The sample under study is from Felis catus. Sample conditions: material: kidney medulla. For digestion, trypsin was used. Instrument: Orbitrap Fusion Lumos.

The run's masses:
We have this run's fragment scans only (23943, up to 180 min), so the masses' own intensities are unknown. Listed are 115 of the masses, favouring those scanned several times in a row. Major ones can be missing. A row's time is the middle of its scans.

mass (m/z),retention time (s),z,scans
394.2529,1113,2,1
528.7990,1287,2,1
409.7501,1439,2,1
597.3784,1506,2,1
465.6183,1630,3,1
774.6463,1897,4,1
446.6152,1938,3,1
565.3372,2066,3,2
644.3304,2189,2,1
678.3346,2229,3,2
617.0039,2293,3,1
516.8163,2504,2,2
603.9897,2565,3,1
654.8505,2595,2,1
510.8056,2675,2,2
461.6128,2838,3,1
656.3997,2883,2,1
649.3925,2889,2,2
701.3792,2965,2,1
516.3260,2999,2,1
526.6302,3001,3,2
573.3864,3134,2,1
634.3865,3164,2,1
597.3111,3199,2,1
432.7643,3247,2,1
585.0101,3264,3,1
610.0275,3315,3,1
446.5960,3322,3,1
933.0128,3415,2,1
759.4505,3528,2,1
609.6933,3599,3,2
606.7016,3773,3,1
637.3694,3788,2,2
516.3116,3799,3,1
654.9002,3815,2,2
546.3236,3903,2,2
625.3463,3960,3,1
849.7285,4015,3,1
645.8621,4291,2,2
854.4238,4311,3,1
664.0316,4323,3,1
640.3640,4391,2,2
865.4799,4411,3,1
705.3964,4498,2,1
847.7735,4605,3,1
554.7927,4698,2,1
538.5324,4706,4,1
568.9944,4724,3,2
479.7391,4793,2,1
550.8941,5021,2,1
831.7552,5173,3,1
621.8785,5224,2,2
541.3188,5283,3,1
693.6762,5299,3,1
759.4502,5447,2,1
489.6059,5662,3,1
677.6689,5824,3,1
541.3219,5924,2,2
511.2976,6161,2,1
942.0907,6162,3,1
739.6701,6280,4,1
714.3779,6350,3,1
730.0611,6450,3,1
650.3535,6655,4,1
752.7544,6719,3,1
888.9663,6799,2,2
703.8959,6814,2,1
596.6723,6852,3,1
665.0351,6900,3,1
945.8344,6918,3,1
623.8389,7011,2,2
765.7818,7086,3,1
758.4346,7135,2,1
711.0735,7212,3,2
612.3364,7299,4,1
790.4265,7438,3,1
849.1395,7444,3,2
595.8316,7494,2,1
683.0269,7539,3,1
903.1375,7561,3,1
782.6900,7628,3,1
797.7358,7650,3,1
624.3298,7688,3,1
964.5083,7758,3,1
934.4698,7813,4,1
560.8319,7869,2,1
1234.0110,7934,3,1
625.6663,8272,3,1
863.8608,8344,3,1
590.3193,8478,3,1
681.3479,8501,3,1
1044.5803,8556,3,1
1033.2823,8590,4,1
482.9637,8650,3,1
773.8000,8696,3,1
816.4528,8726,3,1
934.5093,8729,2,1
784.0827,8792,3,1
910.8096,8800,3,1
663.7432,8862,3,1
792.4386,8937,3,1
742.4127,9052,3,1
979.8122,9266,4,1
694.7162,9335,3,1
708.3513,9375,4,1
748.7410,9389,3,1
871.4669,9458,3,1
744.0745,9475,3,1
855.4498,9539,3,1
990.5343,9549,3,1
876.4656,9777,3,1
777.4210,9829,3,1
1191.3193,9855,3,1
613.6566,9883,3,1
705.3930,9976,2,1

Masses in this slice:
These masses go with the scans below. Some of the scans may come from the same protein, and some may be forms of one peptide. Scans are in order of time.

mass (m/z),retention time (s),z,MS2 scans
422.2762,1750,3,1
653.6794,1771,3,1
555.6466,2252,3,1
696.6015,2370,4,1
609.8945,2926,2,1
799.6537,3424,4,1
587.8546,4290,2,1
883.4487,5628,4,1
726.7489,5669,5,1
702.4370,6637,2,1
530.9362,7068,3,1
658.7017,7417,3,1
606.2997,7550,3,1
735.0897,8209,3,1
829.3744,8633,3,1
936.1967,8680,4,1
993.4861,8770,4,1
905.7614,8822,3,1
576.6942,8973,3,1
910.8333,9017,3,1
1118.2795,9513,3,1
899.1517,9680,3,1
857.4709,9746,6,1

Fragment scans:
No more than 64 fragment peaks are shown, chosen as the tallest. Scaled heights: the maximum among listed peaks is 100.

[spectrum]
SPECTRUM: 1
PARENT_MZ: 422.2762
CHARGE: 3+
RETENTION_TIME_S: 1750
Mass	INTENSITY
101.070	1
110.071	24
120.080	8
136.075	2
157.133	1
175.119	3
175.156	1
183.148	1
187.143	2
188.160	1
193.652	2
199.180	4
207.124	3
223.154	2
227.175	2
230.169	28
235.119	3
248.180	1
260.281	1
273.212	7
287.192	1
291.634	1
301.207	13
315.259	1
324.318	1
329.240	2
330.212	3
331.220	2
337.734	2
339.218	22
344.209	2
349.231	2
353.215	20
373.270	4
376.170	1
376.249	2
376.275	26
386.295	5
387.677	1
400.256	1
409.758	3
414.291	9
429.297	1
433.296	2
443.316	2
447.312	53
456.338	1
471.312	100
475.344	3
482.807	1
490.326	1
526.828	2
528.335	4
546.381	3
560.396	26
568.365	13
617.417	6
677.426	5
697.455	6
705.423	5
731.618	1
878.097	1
Top hit: (tmt)-AIGPHLAK(tmt), 99%
Matched peaks: imm H 110.071 | internal-PH-CO 207.124 | whole tag 230.169 | internal-PH 235.119 | a1 273.212 | b1 301.207 | b5-H2O++ 344.209 | y4++ 349.231 | b5++ 353.215 | y1 376.275 | a2 386.295 | b6++ 409.758 | b2 414.291 | a3 443.316 | y2 447.312 | b3 471.312 | y7++ 482.807 | y3 560.396 | b4 568.365 | a5 677.426 | y4 697.455 | b5 705.423

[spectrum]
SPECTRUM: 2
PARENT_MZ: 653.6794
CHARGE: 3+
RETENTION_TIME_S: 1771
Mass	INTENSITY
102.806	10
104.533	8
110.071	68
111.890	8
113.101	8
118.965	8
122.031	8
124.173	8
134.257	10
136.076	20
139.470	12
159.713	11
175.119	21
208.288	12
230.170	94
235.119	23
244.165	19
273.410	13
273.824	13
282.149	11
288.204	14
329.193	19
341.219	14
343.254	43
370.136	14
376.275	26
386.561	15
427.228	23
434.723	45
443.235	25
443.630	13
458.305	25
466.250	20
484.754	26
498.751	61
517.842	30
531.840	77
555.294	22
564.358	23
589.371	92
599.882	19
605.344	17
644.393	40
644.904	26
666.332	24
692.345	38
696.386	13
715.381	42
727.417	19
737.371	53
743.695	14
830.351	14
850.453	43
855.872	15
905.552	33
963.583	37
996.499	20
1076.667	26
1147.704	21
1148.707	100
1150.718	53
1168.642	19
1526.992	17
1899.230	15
Top hit: (tmt)-LHSEGDQLLAAEHPGR, 99%
Matched peaks: imm H 110.071 | y1 175.119 | whole tag 230.170 | y3 329.193 | b1 343.254 | b6++ 434.723 | y4 466.250 | b7++ 498.751 | b8++ 555.294 | y6 666.332 | b4 696.386 | y7 737.371 | y8 850.453 | b7 996.499

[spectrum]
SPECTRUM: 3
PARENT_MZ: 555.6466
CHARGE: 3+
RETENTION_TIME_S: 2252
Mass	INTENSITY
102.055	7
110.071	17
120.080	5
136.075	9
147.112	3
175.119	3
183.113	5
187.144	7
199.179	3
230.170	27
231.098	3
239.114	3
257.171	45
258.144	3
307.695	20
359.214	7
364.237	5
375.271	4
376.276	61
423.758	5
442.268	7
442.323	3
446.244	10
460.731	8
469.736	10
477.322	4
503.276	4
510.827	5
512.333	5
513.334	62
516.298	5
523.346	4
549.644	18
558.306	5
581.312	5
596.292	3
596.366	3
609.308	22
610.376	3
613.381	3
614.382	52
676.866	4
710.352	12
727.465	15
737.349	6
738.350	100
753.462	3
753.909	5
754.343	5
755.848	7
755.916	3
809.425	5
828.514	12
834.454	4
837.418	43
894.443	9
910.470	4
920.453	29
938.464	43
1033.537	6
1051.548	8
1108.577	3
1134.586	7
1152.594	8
Top hit: (tmt)-ESYEVTLTHK(tmt), 99%
Matched peaks: imm E 102.055 | imm H 110.071 | imm Y 136.075 | whole tag 230.170 | internal-TH 239.114 | y2++ 257.171 | y3++ 307.695 | b1 359.214 | y4++ 364.237 | y1 376.276 | b2 446.244 | y2 513.334 | p-H2O+++ 549.644 | a3 581.312 | y3-H2O 596.366 | b3 609.308 | y3 614.382 | a4 710.352 | y4 727.465 | b4 738.350 | a5 809.425 | y5 828.514 | b5 837.418 | a6 910.470 | b6-H2O 920.453 | b6 938.464 | b7-H2O 1033.537 | b7 1051.548 | b8-H2O 1134.586 | b8 1152.594

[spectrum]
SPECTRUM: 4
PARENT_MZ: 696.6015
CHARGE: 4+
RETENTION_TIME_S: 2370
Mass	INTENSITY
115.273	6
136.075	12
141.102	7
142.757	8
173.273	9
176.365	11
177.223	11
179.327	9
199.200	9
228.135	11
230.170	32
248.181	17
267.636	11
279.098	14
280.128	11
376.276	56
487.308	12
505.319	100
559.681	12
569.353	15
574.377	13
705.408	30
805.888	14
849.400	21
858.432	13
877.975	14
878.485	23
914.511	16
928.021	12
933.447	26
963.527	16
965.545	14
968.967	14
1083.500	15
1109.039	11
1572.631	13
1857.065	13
Top hit: (tmt)-YDSNVSGHSSFVTSPAADNIEK(tmt), 90%
Matched peaks: imm Y 136.075 | internal-NI 228.135 | whole tag 230.170 | y1 376.276 | y2-H2O 487.308 | y2 505.319 | b13++ 805.888 | b14++ 849.400 | b16++ 933.447 | b17++ 968.967 | b19++ 1083.500

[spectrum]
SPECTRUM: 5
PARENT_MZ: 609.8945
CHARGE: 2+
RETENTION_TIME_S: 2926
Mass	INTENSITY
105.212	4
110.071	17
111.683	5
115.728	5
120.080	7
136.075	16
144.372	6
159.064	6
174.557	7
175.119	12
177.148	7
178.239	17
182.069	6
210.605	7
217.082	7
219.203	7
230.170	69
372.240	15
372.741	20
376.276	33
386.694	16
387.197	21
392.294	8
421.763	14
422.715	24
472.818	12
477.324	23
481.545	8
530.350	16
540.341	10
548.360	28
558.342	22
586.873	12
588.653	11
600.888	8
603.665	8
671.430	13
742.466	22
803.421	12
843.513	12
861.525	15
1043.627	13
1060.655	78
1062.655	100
Top hit: AK(tmt)ELATK(tmt), 90%
Matched peaks: whole tag 230.170 | y1 376.276 | y2 477.324 | a3 530.350 | y3 548.360 | b3 558.342 | p-H2O++ 600.888 | b4 671.430 | b5 742.466 | b6 843.513

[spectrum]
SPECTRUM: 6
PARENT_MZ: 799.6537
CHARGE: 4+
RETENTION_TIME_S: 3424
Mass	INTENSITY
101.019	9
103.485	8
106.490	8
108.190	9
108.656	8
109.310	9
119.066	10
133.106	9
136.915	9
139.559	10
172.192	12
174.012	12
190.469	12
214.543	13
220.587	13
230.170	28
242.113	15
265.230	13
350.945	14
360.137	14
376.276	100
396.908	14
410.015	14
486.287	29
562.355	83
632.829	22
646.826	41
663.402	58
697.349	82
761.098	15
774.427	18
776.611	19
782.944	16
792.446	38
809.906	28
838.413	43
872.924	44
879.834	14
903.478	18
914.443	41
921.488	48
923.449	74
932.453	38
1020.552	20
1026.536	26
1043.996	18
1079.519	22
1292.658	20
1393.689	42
Top hit: (tmt)-QQPEVGASHETPQGSTPGSAVEETWK(tmt), 99%
Matched peaks: whole tag 230.170 | internal-PGS 242.113 | y1 376.276 | b2 486.287 | y2 562.355 | b10++ 646.826 | y3 663.402 | b11++ 697.349 | y4-H2O 774.427 | y4 792.446 | b13++ 809.906 | b14++ 838.413 | b15-H2O++ 872.924 | y5-H2O 903.478 | y5 921.488 | b16-H2O++ 923.449 | b16++ 932.453 | y6 1020.552 | b8 1026.536 | b19-H2O++ 1043.996 | b20-H2O++ 1079.519 | b11 1393.689

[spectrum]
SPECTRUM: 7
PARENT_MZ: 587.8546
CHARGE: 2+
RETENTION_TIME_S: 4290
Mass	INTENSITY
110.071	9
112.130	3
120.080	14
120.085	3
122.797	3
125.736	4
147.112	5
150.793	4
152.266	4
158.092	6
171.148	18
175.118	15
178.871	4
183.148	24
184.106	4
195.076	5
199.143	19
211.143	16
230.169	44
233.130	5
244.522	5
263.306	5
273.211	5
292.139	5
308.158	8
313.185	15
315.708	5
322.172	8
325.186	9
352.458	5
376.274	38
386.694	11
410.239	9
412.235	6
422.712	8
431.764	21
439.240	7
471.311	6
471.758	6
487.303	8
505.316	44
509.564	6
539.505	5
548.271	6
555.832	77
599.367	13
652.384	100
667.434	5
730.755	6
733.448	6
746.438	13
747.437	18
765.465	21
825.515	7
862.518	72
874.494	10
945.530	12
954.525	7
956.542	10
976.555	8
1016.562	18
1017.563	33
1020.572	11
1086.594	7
Top hit: VVNPLFEK(tmt), 99%
Matched peaks: imm F 120.080 | a2 171.148 | internal-PL-CO 183.148 | b2 199.143 | internal-PL 211.143 | whole tag 230.169 | b3 313.185 | internal-NPL 325.186 | y1 376.274 | b4 410.239 | y5++ 431.764 | y2-H2O 487.303 | y2 505.316 | y3 652.384 | y4 765.465 | y5 862.518 | y6 976.555

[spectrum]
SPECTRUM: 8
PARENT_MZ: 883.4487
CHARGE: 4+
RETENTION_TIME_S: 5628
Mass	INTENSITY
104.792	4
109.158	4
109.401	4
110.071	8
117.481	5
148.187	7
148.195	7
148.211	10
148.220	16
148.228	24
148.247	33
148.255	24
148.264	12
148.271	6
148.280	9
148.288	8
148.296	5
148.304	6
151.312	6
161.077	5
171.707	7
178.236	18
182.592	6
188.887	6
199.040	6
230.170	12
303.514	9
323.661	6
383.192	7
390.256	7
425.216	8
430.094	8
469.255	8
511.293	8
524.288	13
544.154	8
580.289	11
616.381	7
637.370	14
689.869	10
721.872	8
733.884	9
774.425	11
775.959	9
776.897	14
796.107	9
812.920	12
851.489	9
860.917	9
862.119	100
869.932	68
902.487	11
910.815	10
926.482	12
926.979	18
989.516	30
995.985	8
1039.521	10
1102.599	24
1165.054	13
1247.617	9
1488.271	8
Top hit: (tmt)-GNHVIRDEEVSSADISSSSEVISQHLVSYR isolated at M+1, 90%
Matched peaks: imm H 110.071 | whole tag 230.170 | y3 425.216 | b7++ 511.293 | y4 524.288 | b14+++ 580.289 | b4 637.370 | b10++ 689.869 | y6 774.425 | b12++ 776.897 | b14-H2O++ 860.917 | b14++ 869.932 | y7 902.487 | b15++ 926.482 | b15++ M+1 926.979 | y8 989.516 | y9 1102.599 | b20++ 1165.054

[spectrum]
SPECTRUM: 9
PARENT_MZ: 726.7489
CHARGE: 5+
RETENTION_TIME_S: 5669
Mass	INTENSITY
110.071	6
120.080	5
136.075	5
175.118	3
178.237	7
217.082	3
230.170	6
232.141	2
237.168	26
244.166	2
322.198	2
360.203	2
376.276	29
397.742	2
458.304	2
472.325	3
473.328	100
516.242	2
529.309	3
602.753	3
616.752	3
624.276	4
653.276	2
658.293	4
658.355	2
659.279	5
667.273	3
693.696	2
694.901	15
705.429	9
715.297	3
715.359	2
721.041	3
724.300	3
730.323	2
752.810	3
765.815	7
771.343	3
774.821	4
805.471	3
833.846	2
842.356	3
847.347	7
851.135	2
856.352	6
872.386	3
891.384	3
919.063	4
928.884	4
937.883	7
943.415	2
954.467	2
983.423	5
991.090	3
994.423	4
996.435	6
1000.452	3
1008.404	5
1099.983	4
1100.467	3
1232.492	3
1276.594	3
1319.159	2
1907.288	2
Top hit: TDASFHAYDSHTNTYYLQTFGHNTVDAVPK(tmt), 99%
Matched peaks: imm H 110.071 | imm F 120.080 | imm Y 136.075 | b2 217.082 | whole tag 230.170 | y2++ 237.168 | y1 376.276 | y2 473.328 | b11++ 616.752 | b6 659.279 | b12++ 667.273 | b13-H2O++ 715.297 | b13++ 724.300 | b14-H2O++ 765.815 | b14++ 774.821 | b15-H2O++ 847.347 | b15++ 856.352 | b23+++ 891.384 | b16-H2O++ 928.884 | b16++ 937.883 | b17++ 994.423 | b26+++ 996.435 | b9 1008.404 | b19-H2O++ 1099.983 | b19-NH3++ 1100.467 | b11 1232.492

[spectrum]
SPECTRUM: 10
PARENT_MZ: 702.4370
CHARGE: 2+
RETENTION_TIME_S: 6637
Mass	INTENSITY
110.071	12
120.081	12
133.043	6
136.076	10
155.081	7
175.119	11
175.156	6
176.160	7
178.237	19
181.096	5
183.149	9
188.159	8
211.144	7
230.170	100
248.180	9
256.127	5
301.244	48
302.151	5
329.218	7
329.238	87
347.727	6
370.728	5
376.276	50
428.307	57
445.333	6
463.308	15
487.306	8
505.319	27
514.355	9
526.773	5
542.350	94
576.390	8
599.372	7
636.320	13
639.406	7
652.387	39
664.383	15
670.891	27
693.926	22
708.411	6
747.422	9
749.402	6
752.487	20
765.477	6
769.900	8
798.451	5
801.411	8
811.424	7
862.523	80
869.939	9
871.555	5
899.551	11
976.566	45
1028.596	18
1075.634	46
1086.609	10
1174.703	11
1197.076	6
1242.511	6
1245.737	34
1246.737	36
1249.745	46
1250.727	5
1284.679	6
Compared with scan 7, this peptide measures about 229.16 Da heavier. Shared peaks include scan 7's y1, y2, y3, y4, y5 and y6. Shifted by that mass: scan 7's b2 to 428.307, b3 to 542.350, b4 to 639.406.
Top hit: (tmt)-VVNPLFEK(tmt), 99%
Matched peaks: imm F 120.081 | internal-PL-CO 183.149 | internal-PL 211.144 | whole tag 230.170 | a1 301.244 | b1 329.238 | y1 376.276 | b2 428.307 | y2-H2O 487.306 | y2 505.319 | a3 514.355 | b3 542.350 | b4 639.406 | y3 652.387 | p-NH3++ 693.926 | b5 752.487 | y4 765.477 | y5 862.523 | a6 871.555 | b6 899.551 | y6 976.566 | b7 1028.596 | y7 1075.634

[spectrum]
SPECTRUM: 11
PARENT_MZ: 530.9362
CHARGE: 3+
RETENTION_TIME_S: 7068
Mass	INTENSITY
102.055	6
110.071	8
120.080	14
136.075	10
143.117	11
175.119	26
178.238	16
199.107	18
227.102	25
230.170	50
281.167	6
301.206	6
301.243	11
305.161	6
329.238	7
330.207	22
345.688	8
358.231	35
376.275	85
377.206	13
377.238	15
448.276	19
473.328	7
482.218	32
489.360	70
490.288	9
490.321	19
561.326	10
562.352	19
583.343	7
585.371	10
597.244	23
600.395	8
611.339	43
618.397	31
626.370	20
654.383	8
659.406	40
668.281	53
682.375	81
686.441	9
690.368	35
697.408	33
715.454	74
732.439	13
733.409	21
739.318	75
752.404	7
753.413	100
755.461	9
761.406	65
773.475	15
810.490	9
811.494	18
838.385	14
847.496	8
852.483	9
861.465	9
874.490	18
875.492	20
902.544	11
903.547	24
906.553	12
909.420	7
Top hit: (tmt)-AFYAAVAADC(cam)FR, 99%
Matched peaks: imm F 120.080 | imm Y 136.075 | y1 175.119 | whole tag 230.170 | b1 301.206 | y2-NH3 305.161 | b2 448.276 | y3 482.218 | a3 583.343 | y4 597.244 | b3 611.339 | a4 654.383 | y5 668.281 | b4 682.375 | y6 739.318 | b5 753.413 | y7 838.385 | b6 852.483 | y8 909.420

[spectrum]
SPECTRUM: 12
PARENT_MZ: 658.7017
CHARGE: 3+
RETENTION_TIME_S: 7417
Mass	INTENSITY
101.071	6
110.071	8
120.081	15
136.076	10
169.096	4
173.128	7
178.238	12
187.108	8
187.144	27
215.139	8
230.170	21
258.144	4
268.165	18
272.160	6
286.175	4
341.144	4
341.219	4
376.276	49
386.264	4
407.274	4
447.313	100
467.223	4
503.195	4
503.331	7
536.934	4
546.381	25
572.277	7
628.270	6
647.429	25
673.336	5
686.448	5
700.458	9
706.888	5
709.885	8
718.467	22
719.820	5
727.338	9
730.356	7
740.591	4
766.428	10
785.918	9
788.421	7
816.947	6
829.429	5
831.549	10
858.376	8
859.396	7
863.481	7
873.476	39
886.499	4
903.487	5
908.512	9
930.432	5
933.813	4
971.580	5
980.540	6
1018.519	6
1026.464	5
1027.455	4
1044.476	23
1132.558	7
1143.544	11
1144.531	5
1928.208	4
Top hit: VSVMGGEQAANVLATVAK(tmt), 99%
Matched peaks: imm Q 101.071 | b2-H2O 169.096 | b2 187.108 | whole tag 230.170 | b3-H2O 268.165 | internal-ATV 272.160 | b3 286.175 | y1 376.276 | y6-H2O++ 407.274 | y2 447.313 | y3 546.381 | y4 647.429 | y5-H2O 700.458 | y5 718.467 | y6 831.549 | b9 859.396 | b10 930.432 | b11-H2O 1026.464 | b11-NH3 1027.455 | b11 1044.476 | b12 1143.544

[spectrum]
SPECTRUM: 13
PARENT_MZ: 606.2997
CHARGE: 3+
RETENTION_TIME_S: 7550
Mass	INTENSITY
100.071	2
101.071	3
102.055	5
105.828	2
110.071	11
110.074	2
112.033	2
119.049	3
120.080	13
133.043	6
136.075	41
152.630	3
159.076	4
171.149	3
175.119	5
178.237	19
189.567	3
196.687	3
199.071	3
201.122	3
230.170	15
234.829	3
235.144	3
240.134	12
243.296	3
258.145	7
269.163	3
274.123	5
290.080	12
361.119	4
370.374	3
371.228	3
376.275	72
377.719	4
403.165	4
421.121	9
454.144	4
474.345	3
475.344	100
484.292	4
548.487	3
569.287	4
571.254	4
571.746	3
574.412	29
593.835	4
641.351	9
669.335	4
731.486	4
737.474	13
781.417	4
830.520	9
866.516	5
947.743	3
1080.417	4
Top hit: ASVLC(cam)EMC(cam)EYVVK(tmt), 99%
Matched peaks: imm E 102.055 | imm C(cam) 133.043 | imm Y 136.075 | b2 159.076 | whole tag 230.170 | b3-H2O 240.134 | b3 258.145 | internal-LC(cam) 274.123 | internal-C(cam)E 290.080 | b4 371.228 | y1 376.275 | internal-LC(cam)E 403.165 | internal-C(cam)EM 421.121 | y2 475.344 | y3 574.412 | y4 737.474 | y5 866.516 | b9 1080.417

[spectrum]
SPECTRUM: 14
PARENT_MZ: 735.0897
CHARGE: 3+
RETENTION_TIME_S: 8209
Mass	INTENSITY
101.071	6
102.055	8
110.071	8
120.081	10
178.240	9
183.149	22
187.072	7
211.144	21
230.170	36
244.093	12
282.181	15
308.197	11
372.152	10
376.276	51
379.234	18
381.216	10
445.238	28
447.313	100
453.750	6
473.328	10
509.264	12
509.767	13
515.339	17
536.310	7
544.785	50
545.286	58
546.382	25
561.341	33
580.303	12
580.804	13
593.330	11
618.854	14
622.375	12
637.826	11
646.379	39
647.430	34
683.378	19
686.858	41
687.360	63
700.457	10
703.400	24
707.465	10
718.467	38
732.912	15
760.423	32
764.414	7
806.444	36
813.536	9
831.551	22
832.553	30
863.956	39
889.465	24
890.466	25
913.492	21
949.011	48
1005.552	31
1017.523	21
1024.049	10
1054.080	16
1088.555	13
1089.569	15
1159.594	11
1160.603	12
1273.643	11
Compared with scan 12, the neutral mass is about 229.16 Da heavier. Recurring here: scan 12's y1, y2, y3, y4, y5 and y6. Shifted by that mass: that scan's b3 to 515.339, b9 to 1088.555, b10 to 1159.594, b11 to 1273.643.
Top hit: (tmt)-VSVMGGEQAANVLATVAK(tmt), 99%
Matched peaks: imm Q 101.071 | imm E 102.055 | whole tag 230.170 | internal-GGE 244.093 | internal-GGEQ 372.152 | y1 376.276 | y2 447.313 | b3 515.339 | y3 546.382 | b4 646.379 | y4 647.430 | y5-H2O 700.457 | b5 703.400 | y5 718.467 | b6 760.423 | y6-H2O 813.536 | y6 831.551 | b7 889.465 | b7 M+1 890.466 | b8 1017.523 | b9 1088.555 | b10 1159.594 | b10 M+1 1160.603 | b11 1273.643

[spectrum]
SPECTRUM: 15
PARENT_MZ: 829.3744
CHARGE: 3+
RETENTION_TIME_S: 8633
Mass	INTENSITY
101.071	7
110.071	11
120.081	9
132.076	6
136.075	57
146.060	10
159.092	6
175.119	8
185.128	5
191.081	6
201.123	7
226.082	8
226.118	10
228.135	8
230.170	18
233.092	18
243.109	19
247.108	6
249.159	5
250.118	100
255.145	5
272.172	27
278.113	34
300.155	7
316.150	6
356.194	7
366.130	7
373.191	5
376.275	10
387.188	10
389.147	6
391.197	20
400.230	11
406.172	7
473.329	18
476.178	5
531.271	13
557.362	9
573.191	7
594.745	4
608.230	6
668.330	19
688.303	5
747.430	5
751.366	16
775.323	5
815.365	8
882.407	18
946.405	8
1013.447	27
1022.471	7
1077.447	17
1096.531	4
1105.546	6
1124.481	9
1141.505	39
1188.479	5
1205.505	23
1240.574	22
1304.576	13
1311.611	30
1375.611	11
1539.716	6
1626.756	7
Top hit: NYINQYSDIAVQMMM(ox)HMQPR, 95%
Matched peaks: imm Q 101.071 | imm H 110.071 | imm Y 136.075 | y1 175.119 | internal-IA 185.128 | internal-QP 226.118 | internal-IN 228.135 | internal-NQ 243.109 | a2 250.118 | y2-NH3 255.145 | y2 272.172 | b2 278.113 | internal-DIA 300.155 | internal-SDI 316.150 | internal-INQ 356.194 | internal-YSD 366.130 | b3-H2O 373.191 | internal-SDIA 387.188 | b3 391.197 | y3 400.230 | internal-NQY 406.172 | y4 531.271 | y9-NH3++ 594.745 | y5 668.330 | y11++ 688.303 | y6-CH4SO 751.366 | y6 815.365 | y7-CH4SO 882.407 | y7 946.405 | y8-CH4SO 1013.447 | y8 1077.447 | y9-CH4SO 1141.505 | y9-NH3 1188.479 | y9 1205.505 | y10-CH4SO 1240.574 | y10 1304.576 | y11-CH4SO 1311.611 | y11 1375.611 | y13-CH4SO 1539.716 | y14-CH4SO 1626.756

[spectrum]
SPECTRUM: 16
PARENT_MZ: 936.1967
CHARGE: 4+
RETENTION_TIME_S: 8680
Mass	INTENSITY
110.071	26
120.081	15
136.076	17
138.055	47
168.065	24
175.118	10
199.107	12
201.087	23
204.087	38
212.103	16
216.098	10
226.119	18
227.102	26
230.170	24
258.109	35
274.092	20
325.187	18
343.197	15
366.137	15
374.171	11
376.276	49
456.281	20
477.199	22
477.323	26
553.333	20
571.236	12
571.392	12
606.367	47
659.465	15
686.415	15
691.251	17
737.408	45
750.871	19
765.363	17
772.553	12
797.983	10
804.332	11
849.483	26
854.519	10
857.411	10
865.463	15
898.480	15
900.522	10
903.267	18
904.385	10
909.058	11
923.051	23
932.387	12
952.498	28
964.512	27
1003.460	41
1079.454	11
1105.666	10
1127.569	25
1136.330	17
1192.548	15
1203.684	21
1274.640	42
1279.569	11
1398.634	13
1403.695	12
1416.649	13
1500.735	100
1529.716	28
Top hit: SGYDHMLQFLSHIPSYEPQETDTLSQMETK(tmt), 99%
Matched peaks: imm H 110.071 | imm F 120.081 | imm Y 136.076 | whole tag 230.170 | y1 376.276 | internal-PSYE 477.199 | y2 477.323 | internal-PQETD 571.236 | y3 606.367 | b6 691.251 | y4 737.408 | b13++ 765.363 | b7 804.332 | b15++ 857.411 | y5 865.463 | b8 932.387 | y6 952.498 | b17++ 1003.460 | b9 1079.454 | b10 1192.548 | b11 1279.569 | b12-H2O 1398.634 | b12 1416.649 | b13 1529.716

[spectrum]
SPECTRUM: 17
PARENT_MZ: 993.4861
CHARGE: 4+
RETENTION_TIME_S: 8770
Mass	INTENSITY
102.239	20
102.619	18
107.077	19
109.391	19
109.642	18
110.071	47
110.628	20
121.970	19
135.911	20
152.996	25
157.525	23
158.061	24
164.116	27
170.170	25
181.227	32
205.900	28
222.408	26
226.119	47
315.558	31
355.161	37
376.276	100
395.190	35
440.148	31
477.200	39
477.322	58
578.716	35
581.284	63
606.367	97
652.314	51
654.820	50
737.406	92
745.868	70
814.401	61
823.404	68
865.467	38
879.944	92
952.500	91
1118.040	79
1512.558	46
Compared with scan 16, this peptide measures about 229.16 Da heavier. Shared peaks include that scan's y1, y2, y3, y4, y5 and y6. Shifted by that mass, divided by the ion's charge: scan 16's b13++ to 879.944, b17++ to 1118.040.
Top hit: (tmt)-SGYDHMLQFLSHIPSYEPQETDTLSQMETK(tmt), 90%
Matched peaks: imm H 110.071 | internal-PQ 226.119 | internal-EPQ 355.161 | y1 376.276 | b5++ 395.190 | internal-PSYE 477.200 | y2 477.322 | b8++ 581.284 | y3 606.367 | b4 652.314 | b9++ 654.820 | y4 737.406 | b11-H2O++ 745.868 | b12-H2O++ 814.401 | b12++ 823.404 | y5 865.467 | b13++ 879.944 | y6 952.500 | b17++ 1118.040

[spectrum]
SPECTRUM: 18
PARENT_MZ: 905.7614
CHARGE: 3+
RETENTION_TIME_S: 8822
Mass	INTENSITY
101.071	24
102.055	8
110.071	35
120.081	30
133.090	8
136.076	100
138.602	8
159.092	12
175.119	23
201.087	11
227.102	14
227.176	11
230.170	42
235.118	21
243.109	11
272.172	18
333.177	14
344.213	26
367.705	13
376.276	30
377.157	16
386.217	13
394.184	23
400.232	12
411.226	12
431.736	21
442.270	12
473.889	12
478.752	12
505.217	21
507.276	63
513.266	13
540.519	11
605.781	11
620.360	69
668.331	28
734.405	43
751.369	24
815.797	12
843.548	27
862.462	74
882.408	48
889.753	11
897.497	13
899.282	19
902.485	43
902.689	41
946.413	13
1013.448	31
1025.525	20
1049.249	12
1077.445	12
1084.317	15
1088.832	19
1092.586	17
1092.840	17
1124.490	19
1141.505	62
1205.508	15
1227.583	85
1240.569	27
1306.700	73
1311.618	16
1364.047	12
Against scan 15, the neutral mass is about 229.16 Da heavier. Recurring here: scan 15's y1, y2, y3, y5, y7, y8 and y9. Moved by the same mass: scan 15's b2 to 507.276, b3 to 620.360.
Top hit: (tmt)-NYINQYSDIAVQMMM(ox)HMQPR, 60% / (tmt)-NYINQYSDIAVQMM(ox)MHMQPR, 30%
Matched peaks for the first candidate: imm Q 101.071 | imm H 110.071 | imm Y 136.076 | y1 175.119 | whole tag 230.170 | y2 272.172 | b1 344.213 | y3 400.232 | b2 507.276 | b3 620.360 | y5 668.331 | b4 734.405 | y6-CH4SO 751.369 | b5 862.462 | y7-CH4SO 882.408 | y7 946.413 | y8-CH4SO 1013.448 | b6 1025.525 | y8 1077.445 | y9-CH4SO 1141.505 | y9 1205.508 | b8 1227.583 | y10-CH4SO 1240.569 | y11-CH4SO 1311.618

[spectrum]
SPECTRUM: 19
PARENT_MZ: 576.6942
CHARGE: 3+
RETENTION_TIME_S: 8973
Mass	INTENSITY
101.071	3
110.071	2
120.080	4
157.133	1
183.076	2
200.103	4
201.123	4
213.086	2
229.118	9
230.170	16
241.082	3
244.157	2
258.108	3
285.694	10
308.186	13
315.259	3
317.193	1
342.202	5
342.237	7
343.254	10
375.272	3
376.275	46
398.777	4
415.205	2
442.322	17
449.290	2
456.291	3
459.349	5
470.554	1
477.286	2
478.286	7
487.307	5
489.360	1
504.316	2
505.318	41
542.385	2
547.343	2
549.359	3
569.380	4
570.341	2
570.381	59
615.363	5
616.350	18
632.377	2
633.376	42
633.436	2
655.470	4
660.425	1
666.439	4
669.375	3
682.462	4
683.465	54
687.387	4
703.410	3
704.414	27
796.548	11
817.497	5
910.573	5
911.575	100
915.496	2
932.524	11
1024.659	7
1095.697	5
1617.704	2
Top hit: (tmt)-LVQLLDLAQEK(tmt), 99%
Matched peaks: imm Q 101.071 | internal-AQ 200.103 | internal-LD-CO 201.123 | internal-LD 229.118 | whole tag 230.170 | y2-H2O++ 244.157 | internal-QE 258.108 | y3-H2O++ 308.186 | a1 315.259 | y3++ 317.193 | internal-LLD 342.202 | b1 343.254 | y1 376.275 | b2 442.322 | y2-H2O 487.307 | y2 505.318 | a3 542.385 | b3 570.381 | y3-H2O 615.363 | y3-NH3 616.350 | y3 633.376 | a4 655.470 | b4-NH3 666.439 | b4 683.465 | y4-NH3 687.387 | y4 704.414 | b5 796.548 | y5 817.497 | b6 911.575 | y6-NH3 915.496 | y6 932.524 | b7 1024.659 | b8 1095.697

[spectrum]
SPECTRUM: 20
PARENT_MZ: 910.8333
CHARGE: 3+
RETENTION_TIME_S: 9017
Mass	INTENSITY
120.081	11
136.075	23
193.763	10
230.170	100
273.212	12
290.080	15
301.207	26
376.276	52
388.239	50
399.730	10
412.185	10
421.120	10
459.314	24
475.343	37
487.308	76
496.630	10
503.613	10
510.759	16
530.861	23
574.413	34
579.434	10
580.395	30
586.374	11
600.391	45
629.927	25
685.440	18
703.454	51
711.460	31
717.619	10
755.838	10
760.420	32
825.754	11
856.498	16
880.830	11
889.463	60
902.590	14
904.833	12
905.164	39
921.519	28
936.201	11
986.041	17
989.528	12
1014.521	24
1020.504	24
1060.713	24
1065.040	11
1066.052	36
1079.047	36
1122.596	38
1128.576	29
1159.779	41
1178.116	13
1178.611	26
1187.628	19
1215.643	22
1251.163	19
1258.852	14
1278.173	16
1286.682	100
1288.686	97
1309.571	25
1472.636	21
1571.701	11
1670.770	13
Against scan 13, this peptide measures about 913.60 Da heavier. Shared peaks include scan 13's y1, y2 and y3.
Top hit: (tmt)-ASVLC(cam)EMC(cam)EYVVK(tmt)EVVK(tmt), 99%
Matched peaks: imm Y 136.075 | whole tag 230.170 | a1 273.212 | internal-C(cam)E 290.080 | b1 301.207 | y1 376.276 | b2 388.239 | internal-C(cam)EM 421.120 | a3 459.314 | y2 475.343 | b3 487.308 | y5++ 530.861 | y3 574.413 | y6++ 580.395 | internal-VK(tmt)E 586.374 | b4 600.391 | y7++ 629.927 | y4-H2O 685.440 | y4 703.454 | y8++ 711.460 | b5 760.420 | b6 889.463 | p-H2O+++ 904.833 | p-NH3+++ 905.164 | y11++ 921.519 | y12++ 986.041 | b13++ 1014.521 | b7 1020.504 | y5 1060.713 | y13++ 1066.052 | b14++ 1079.047 | y14++ 1122.596 | b15++ 1128.576 | y6 1159.779 | b16++ 1178.116 | b16++ M+1 1178.611 | y16++ 1215.643 | y7 1258.852 | b9 1309.571 | b10 1472.636 | b11 1571.701 | b12 1670.770

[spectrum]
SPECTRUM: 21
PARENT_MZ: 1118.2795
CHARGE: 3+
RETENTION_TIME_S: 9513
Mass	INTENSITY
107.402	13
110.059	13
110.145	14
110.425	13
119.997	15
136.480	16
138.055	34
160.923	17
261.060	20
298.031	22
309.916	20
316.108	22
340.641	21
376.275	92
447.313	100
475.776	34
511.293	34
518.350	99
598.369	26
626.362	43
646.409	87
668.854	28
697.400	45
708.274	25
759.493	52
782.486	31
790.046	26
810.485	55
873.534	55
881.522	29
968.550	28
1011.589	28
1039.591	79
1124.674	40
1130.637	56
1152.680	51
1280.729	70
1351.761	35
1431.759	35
Top hit: RQELVALASALQAQESLLSDVEQNLQAAK(tmt), 99%
Matched peaks: y1 376.275 | y2 447.313 | b9-H2O++ 475.776 | b10-H2O++ 511.293 | y3 518.350 | a5 598.369 | b5 626.362 | y4 646.409 | b6 697.400 | y5 759.493 | a7 782.486 | b7 810.485 | y6 873.534 | b8 881.522 | b9 968.550 | a10 1011.589 | b10 1039.591 | a11 1124.674 | y8 1130.637 | b11 1152.680 | b12 1280.729 | b13 1351.761 | y11 1431.759

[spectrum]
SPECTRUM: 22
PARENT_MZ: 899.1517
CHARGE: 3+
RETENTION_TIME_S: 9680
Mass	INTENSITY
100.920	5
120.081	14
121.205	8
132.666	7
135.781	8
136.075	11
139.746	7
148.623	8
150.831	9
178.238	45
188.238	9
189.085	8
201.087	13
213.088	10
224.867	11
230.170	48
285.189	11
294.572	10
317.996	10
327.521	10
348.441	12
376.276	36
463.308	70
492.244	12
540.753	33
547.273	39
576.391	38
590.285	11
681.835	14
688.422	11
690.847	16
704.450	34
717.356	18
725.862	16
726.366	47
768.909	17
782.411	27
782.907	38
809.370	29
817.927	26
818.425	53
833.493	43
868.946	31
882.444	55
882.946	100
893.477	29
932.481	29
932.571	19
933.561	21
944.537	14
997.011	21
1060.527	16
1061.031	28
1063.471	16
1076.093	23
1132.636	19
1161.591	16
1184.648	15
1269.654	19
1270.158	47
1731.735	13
Top hit: (tmt)-AMDFDRDVLSALAEVEQLSK(tmt), 99%
Matched peaks: imm F 120.081 | internal-AE 201.087 | whole tag 230.170 | y1 376.276 | y2 463.308 | b7++ 540.753 | b3 547.273 | y3 576.391 | b8++ 590.285 | b10-NH3++ 681.835 | y4 704.450 | b11-NH3++ 717.356 | b11++ 725.862 | b12++ 782.411 | b12++ M+1 782.907 | b5 809.370 | b13++ 817.927 | y5 833.493 | b14++ 882.444 | b14++ M+1 882.946 | p-NH3+++ 893.477 | b17++ 1060.527 | b17++ M+1 1061.031 | b7-NH3 1063.471 | y8 1132.636

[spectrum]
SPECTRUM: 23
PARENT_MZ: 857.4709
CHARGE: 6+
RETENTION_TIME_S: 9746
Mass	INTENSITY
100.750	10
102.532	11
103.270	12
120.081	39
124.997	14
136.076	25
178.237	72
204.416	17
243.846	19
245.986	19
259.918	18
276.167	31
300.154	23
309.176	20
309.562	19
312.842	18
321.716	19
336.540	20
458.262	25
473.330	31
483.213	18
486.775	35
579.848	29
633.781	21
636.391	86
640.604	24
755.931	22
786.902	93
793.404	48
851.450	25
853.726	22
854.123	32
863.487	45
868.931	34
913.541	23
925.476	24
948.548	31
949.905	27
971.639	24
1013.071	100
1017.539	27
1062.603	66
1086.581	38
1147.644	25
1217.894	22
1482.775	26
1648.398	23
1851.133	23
Top hit: (tmt)-QLESNK(tmt)IPELDVAEVVAPFMANIPLLLYPQDGPHNEPQPK(tmt) isolated at M+1, 90%
Matched peaks: imm F 120.081 | imm Y 136.076 | internal-VAE 300.154 | y2 473.330 | b6++ 579.848 | b7++ 636.391 | y12++ 786.902 | b11++ 863.487 | b13++ 948.548 | b14++ 1013.071 | b15++ 1062.603 | y17++ 1086.581 | b17++ 1147.644

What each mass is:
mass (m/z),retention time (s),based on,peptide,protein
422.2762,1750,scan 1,(tmt)-AIGPHLAK(tmt),PPL
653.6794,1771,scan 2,(tmt)-LHSEGDQLLAAEHPGR,PPL
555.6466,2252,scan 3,(tmt)-ESYEVTLTHK(tmt),OCIAD1
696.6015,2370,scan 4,(tmt)-YDSNVSGHSSFVTSPAADNIEK(tmt),OCIAD1
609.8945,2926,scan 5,AK(tmt)ELATK(tmt),RPL7A
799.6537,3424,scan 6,(tmt)-QQPEVGASHETPQGSTPGSAVEETWK(tmt),PPL
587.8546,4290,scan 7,VVNPLFEK(tmt),RPL7A
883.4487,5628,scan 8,(tmt)-GNHVIRDEEVSSADISSSSEVISQHLVSYR isolated at M+1,TPR
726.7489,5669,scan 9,TDASFHAYDSHTNTYYLQTFGHNTVDAVPK(tmt),SLC12A1
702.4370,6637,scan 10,(tmt)-VVNPLFEK(tmt),RPL7A
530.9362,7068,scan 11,(tmt)-AFYAAVAADC(cam)FR,SLC12A1
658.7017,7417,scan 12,VSVMGGEQAANVLATVAK(tmt),MCCC2
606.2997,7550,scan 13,ASVLC(cam)EMC(cam)EYVVK(tmt),PSAP
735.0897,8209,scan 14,(tmt)-VSVMGGEQAANVLATVAK(tmt),MCCC2
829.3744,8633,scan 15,NYINQYSDIAVQMMM(ox)HMQPR,PSAP
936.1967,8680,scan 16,SGYDHMLQFLSHIPSYEPQETDTLSQMETK(tmt),PPL
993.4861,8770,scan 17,(tmt)-SGYDHMLQFLSHIPSYEPQETDTLSQMETK(tmt),PPL
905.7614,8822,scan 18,(tmt)-NYINQYSDIAVQMMM(ox)HMQPR (site uncertain),PSAP
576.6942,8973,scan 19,(tmt)-LVQLLDLAQEK(tmt),PPL
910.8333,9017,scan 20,(tmt)-ASVLC(cam)EMC(cam)EYVVK(tmt)EVVK(tmt),PSAP
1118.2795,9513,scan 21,RQELVALASALQAQESLLSDVEQNLQAAK(tmt),PPL
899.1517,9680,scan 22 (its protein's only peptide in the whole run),(tmt)-AMDFDRDVLSALAEVEQLSK(tmt),LAMB1 (rests on one peptide)
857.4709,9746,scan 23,(tmt)-QLESNK(tmt)IPELDVAEVVAPFMANIPLLLYPQDGPHNEPQPK(tmt) isolated at M+1,PSAP

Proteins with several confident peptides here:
- Scans 1, 2, 6, 16, 17, 19 and 21: 6 peptides of Periplakin (PPL, A0ABI7WGU8). These scans cover residues 177-184, 272-287, 599-609, 651-679, 736-765 and 866-891 of its 1753 residues.
- Scans 3 and 4: 2 peptides of OCIA domain-containing protein 1 (OCIAD1, A0ABI7W5U7). These scans cover residues 190-211 and 266-275 of its 303 residues.
- Scans 5, 7 and 10: 2 peptides of 60S ribosomal protein L7a (RPL7A, A0ABI7VU21). These scans cover residues 49-56 and 280-286 of its 288 residues.
- Scans 9 and 11: 2 peptides of Solute carrier family 12 member 1 (SLC12A1, A0ABI7XXG8). These scans cover residues 82-111 and 779-790 of its 1132 residues.
- Scans 13, 15, 18, 20 and 23: 4 peptides of Prosaposin (PSAP, A0ABI7YHN0). These scans cover residues 200-239, 290-309 and 358-374 of its 571 residues.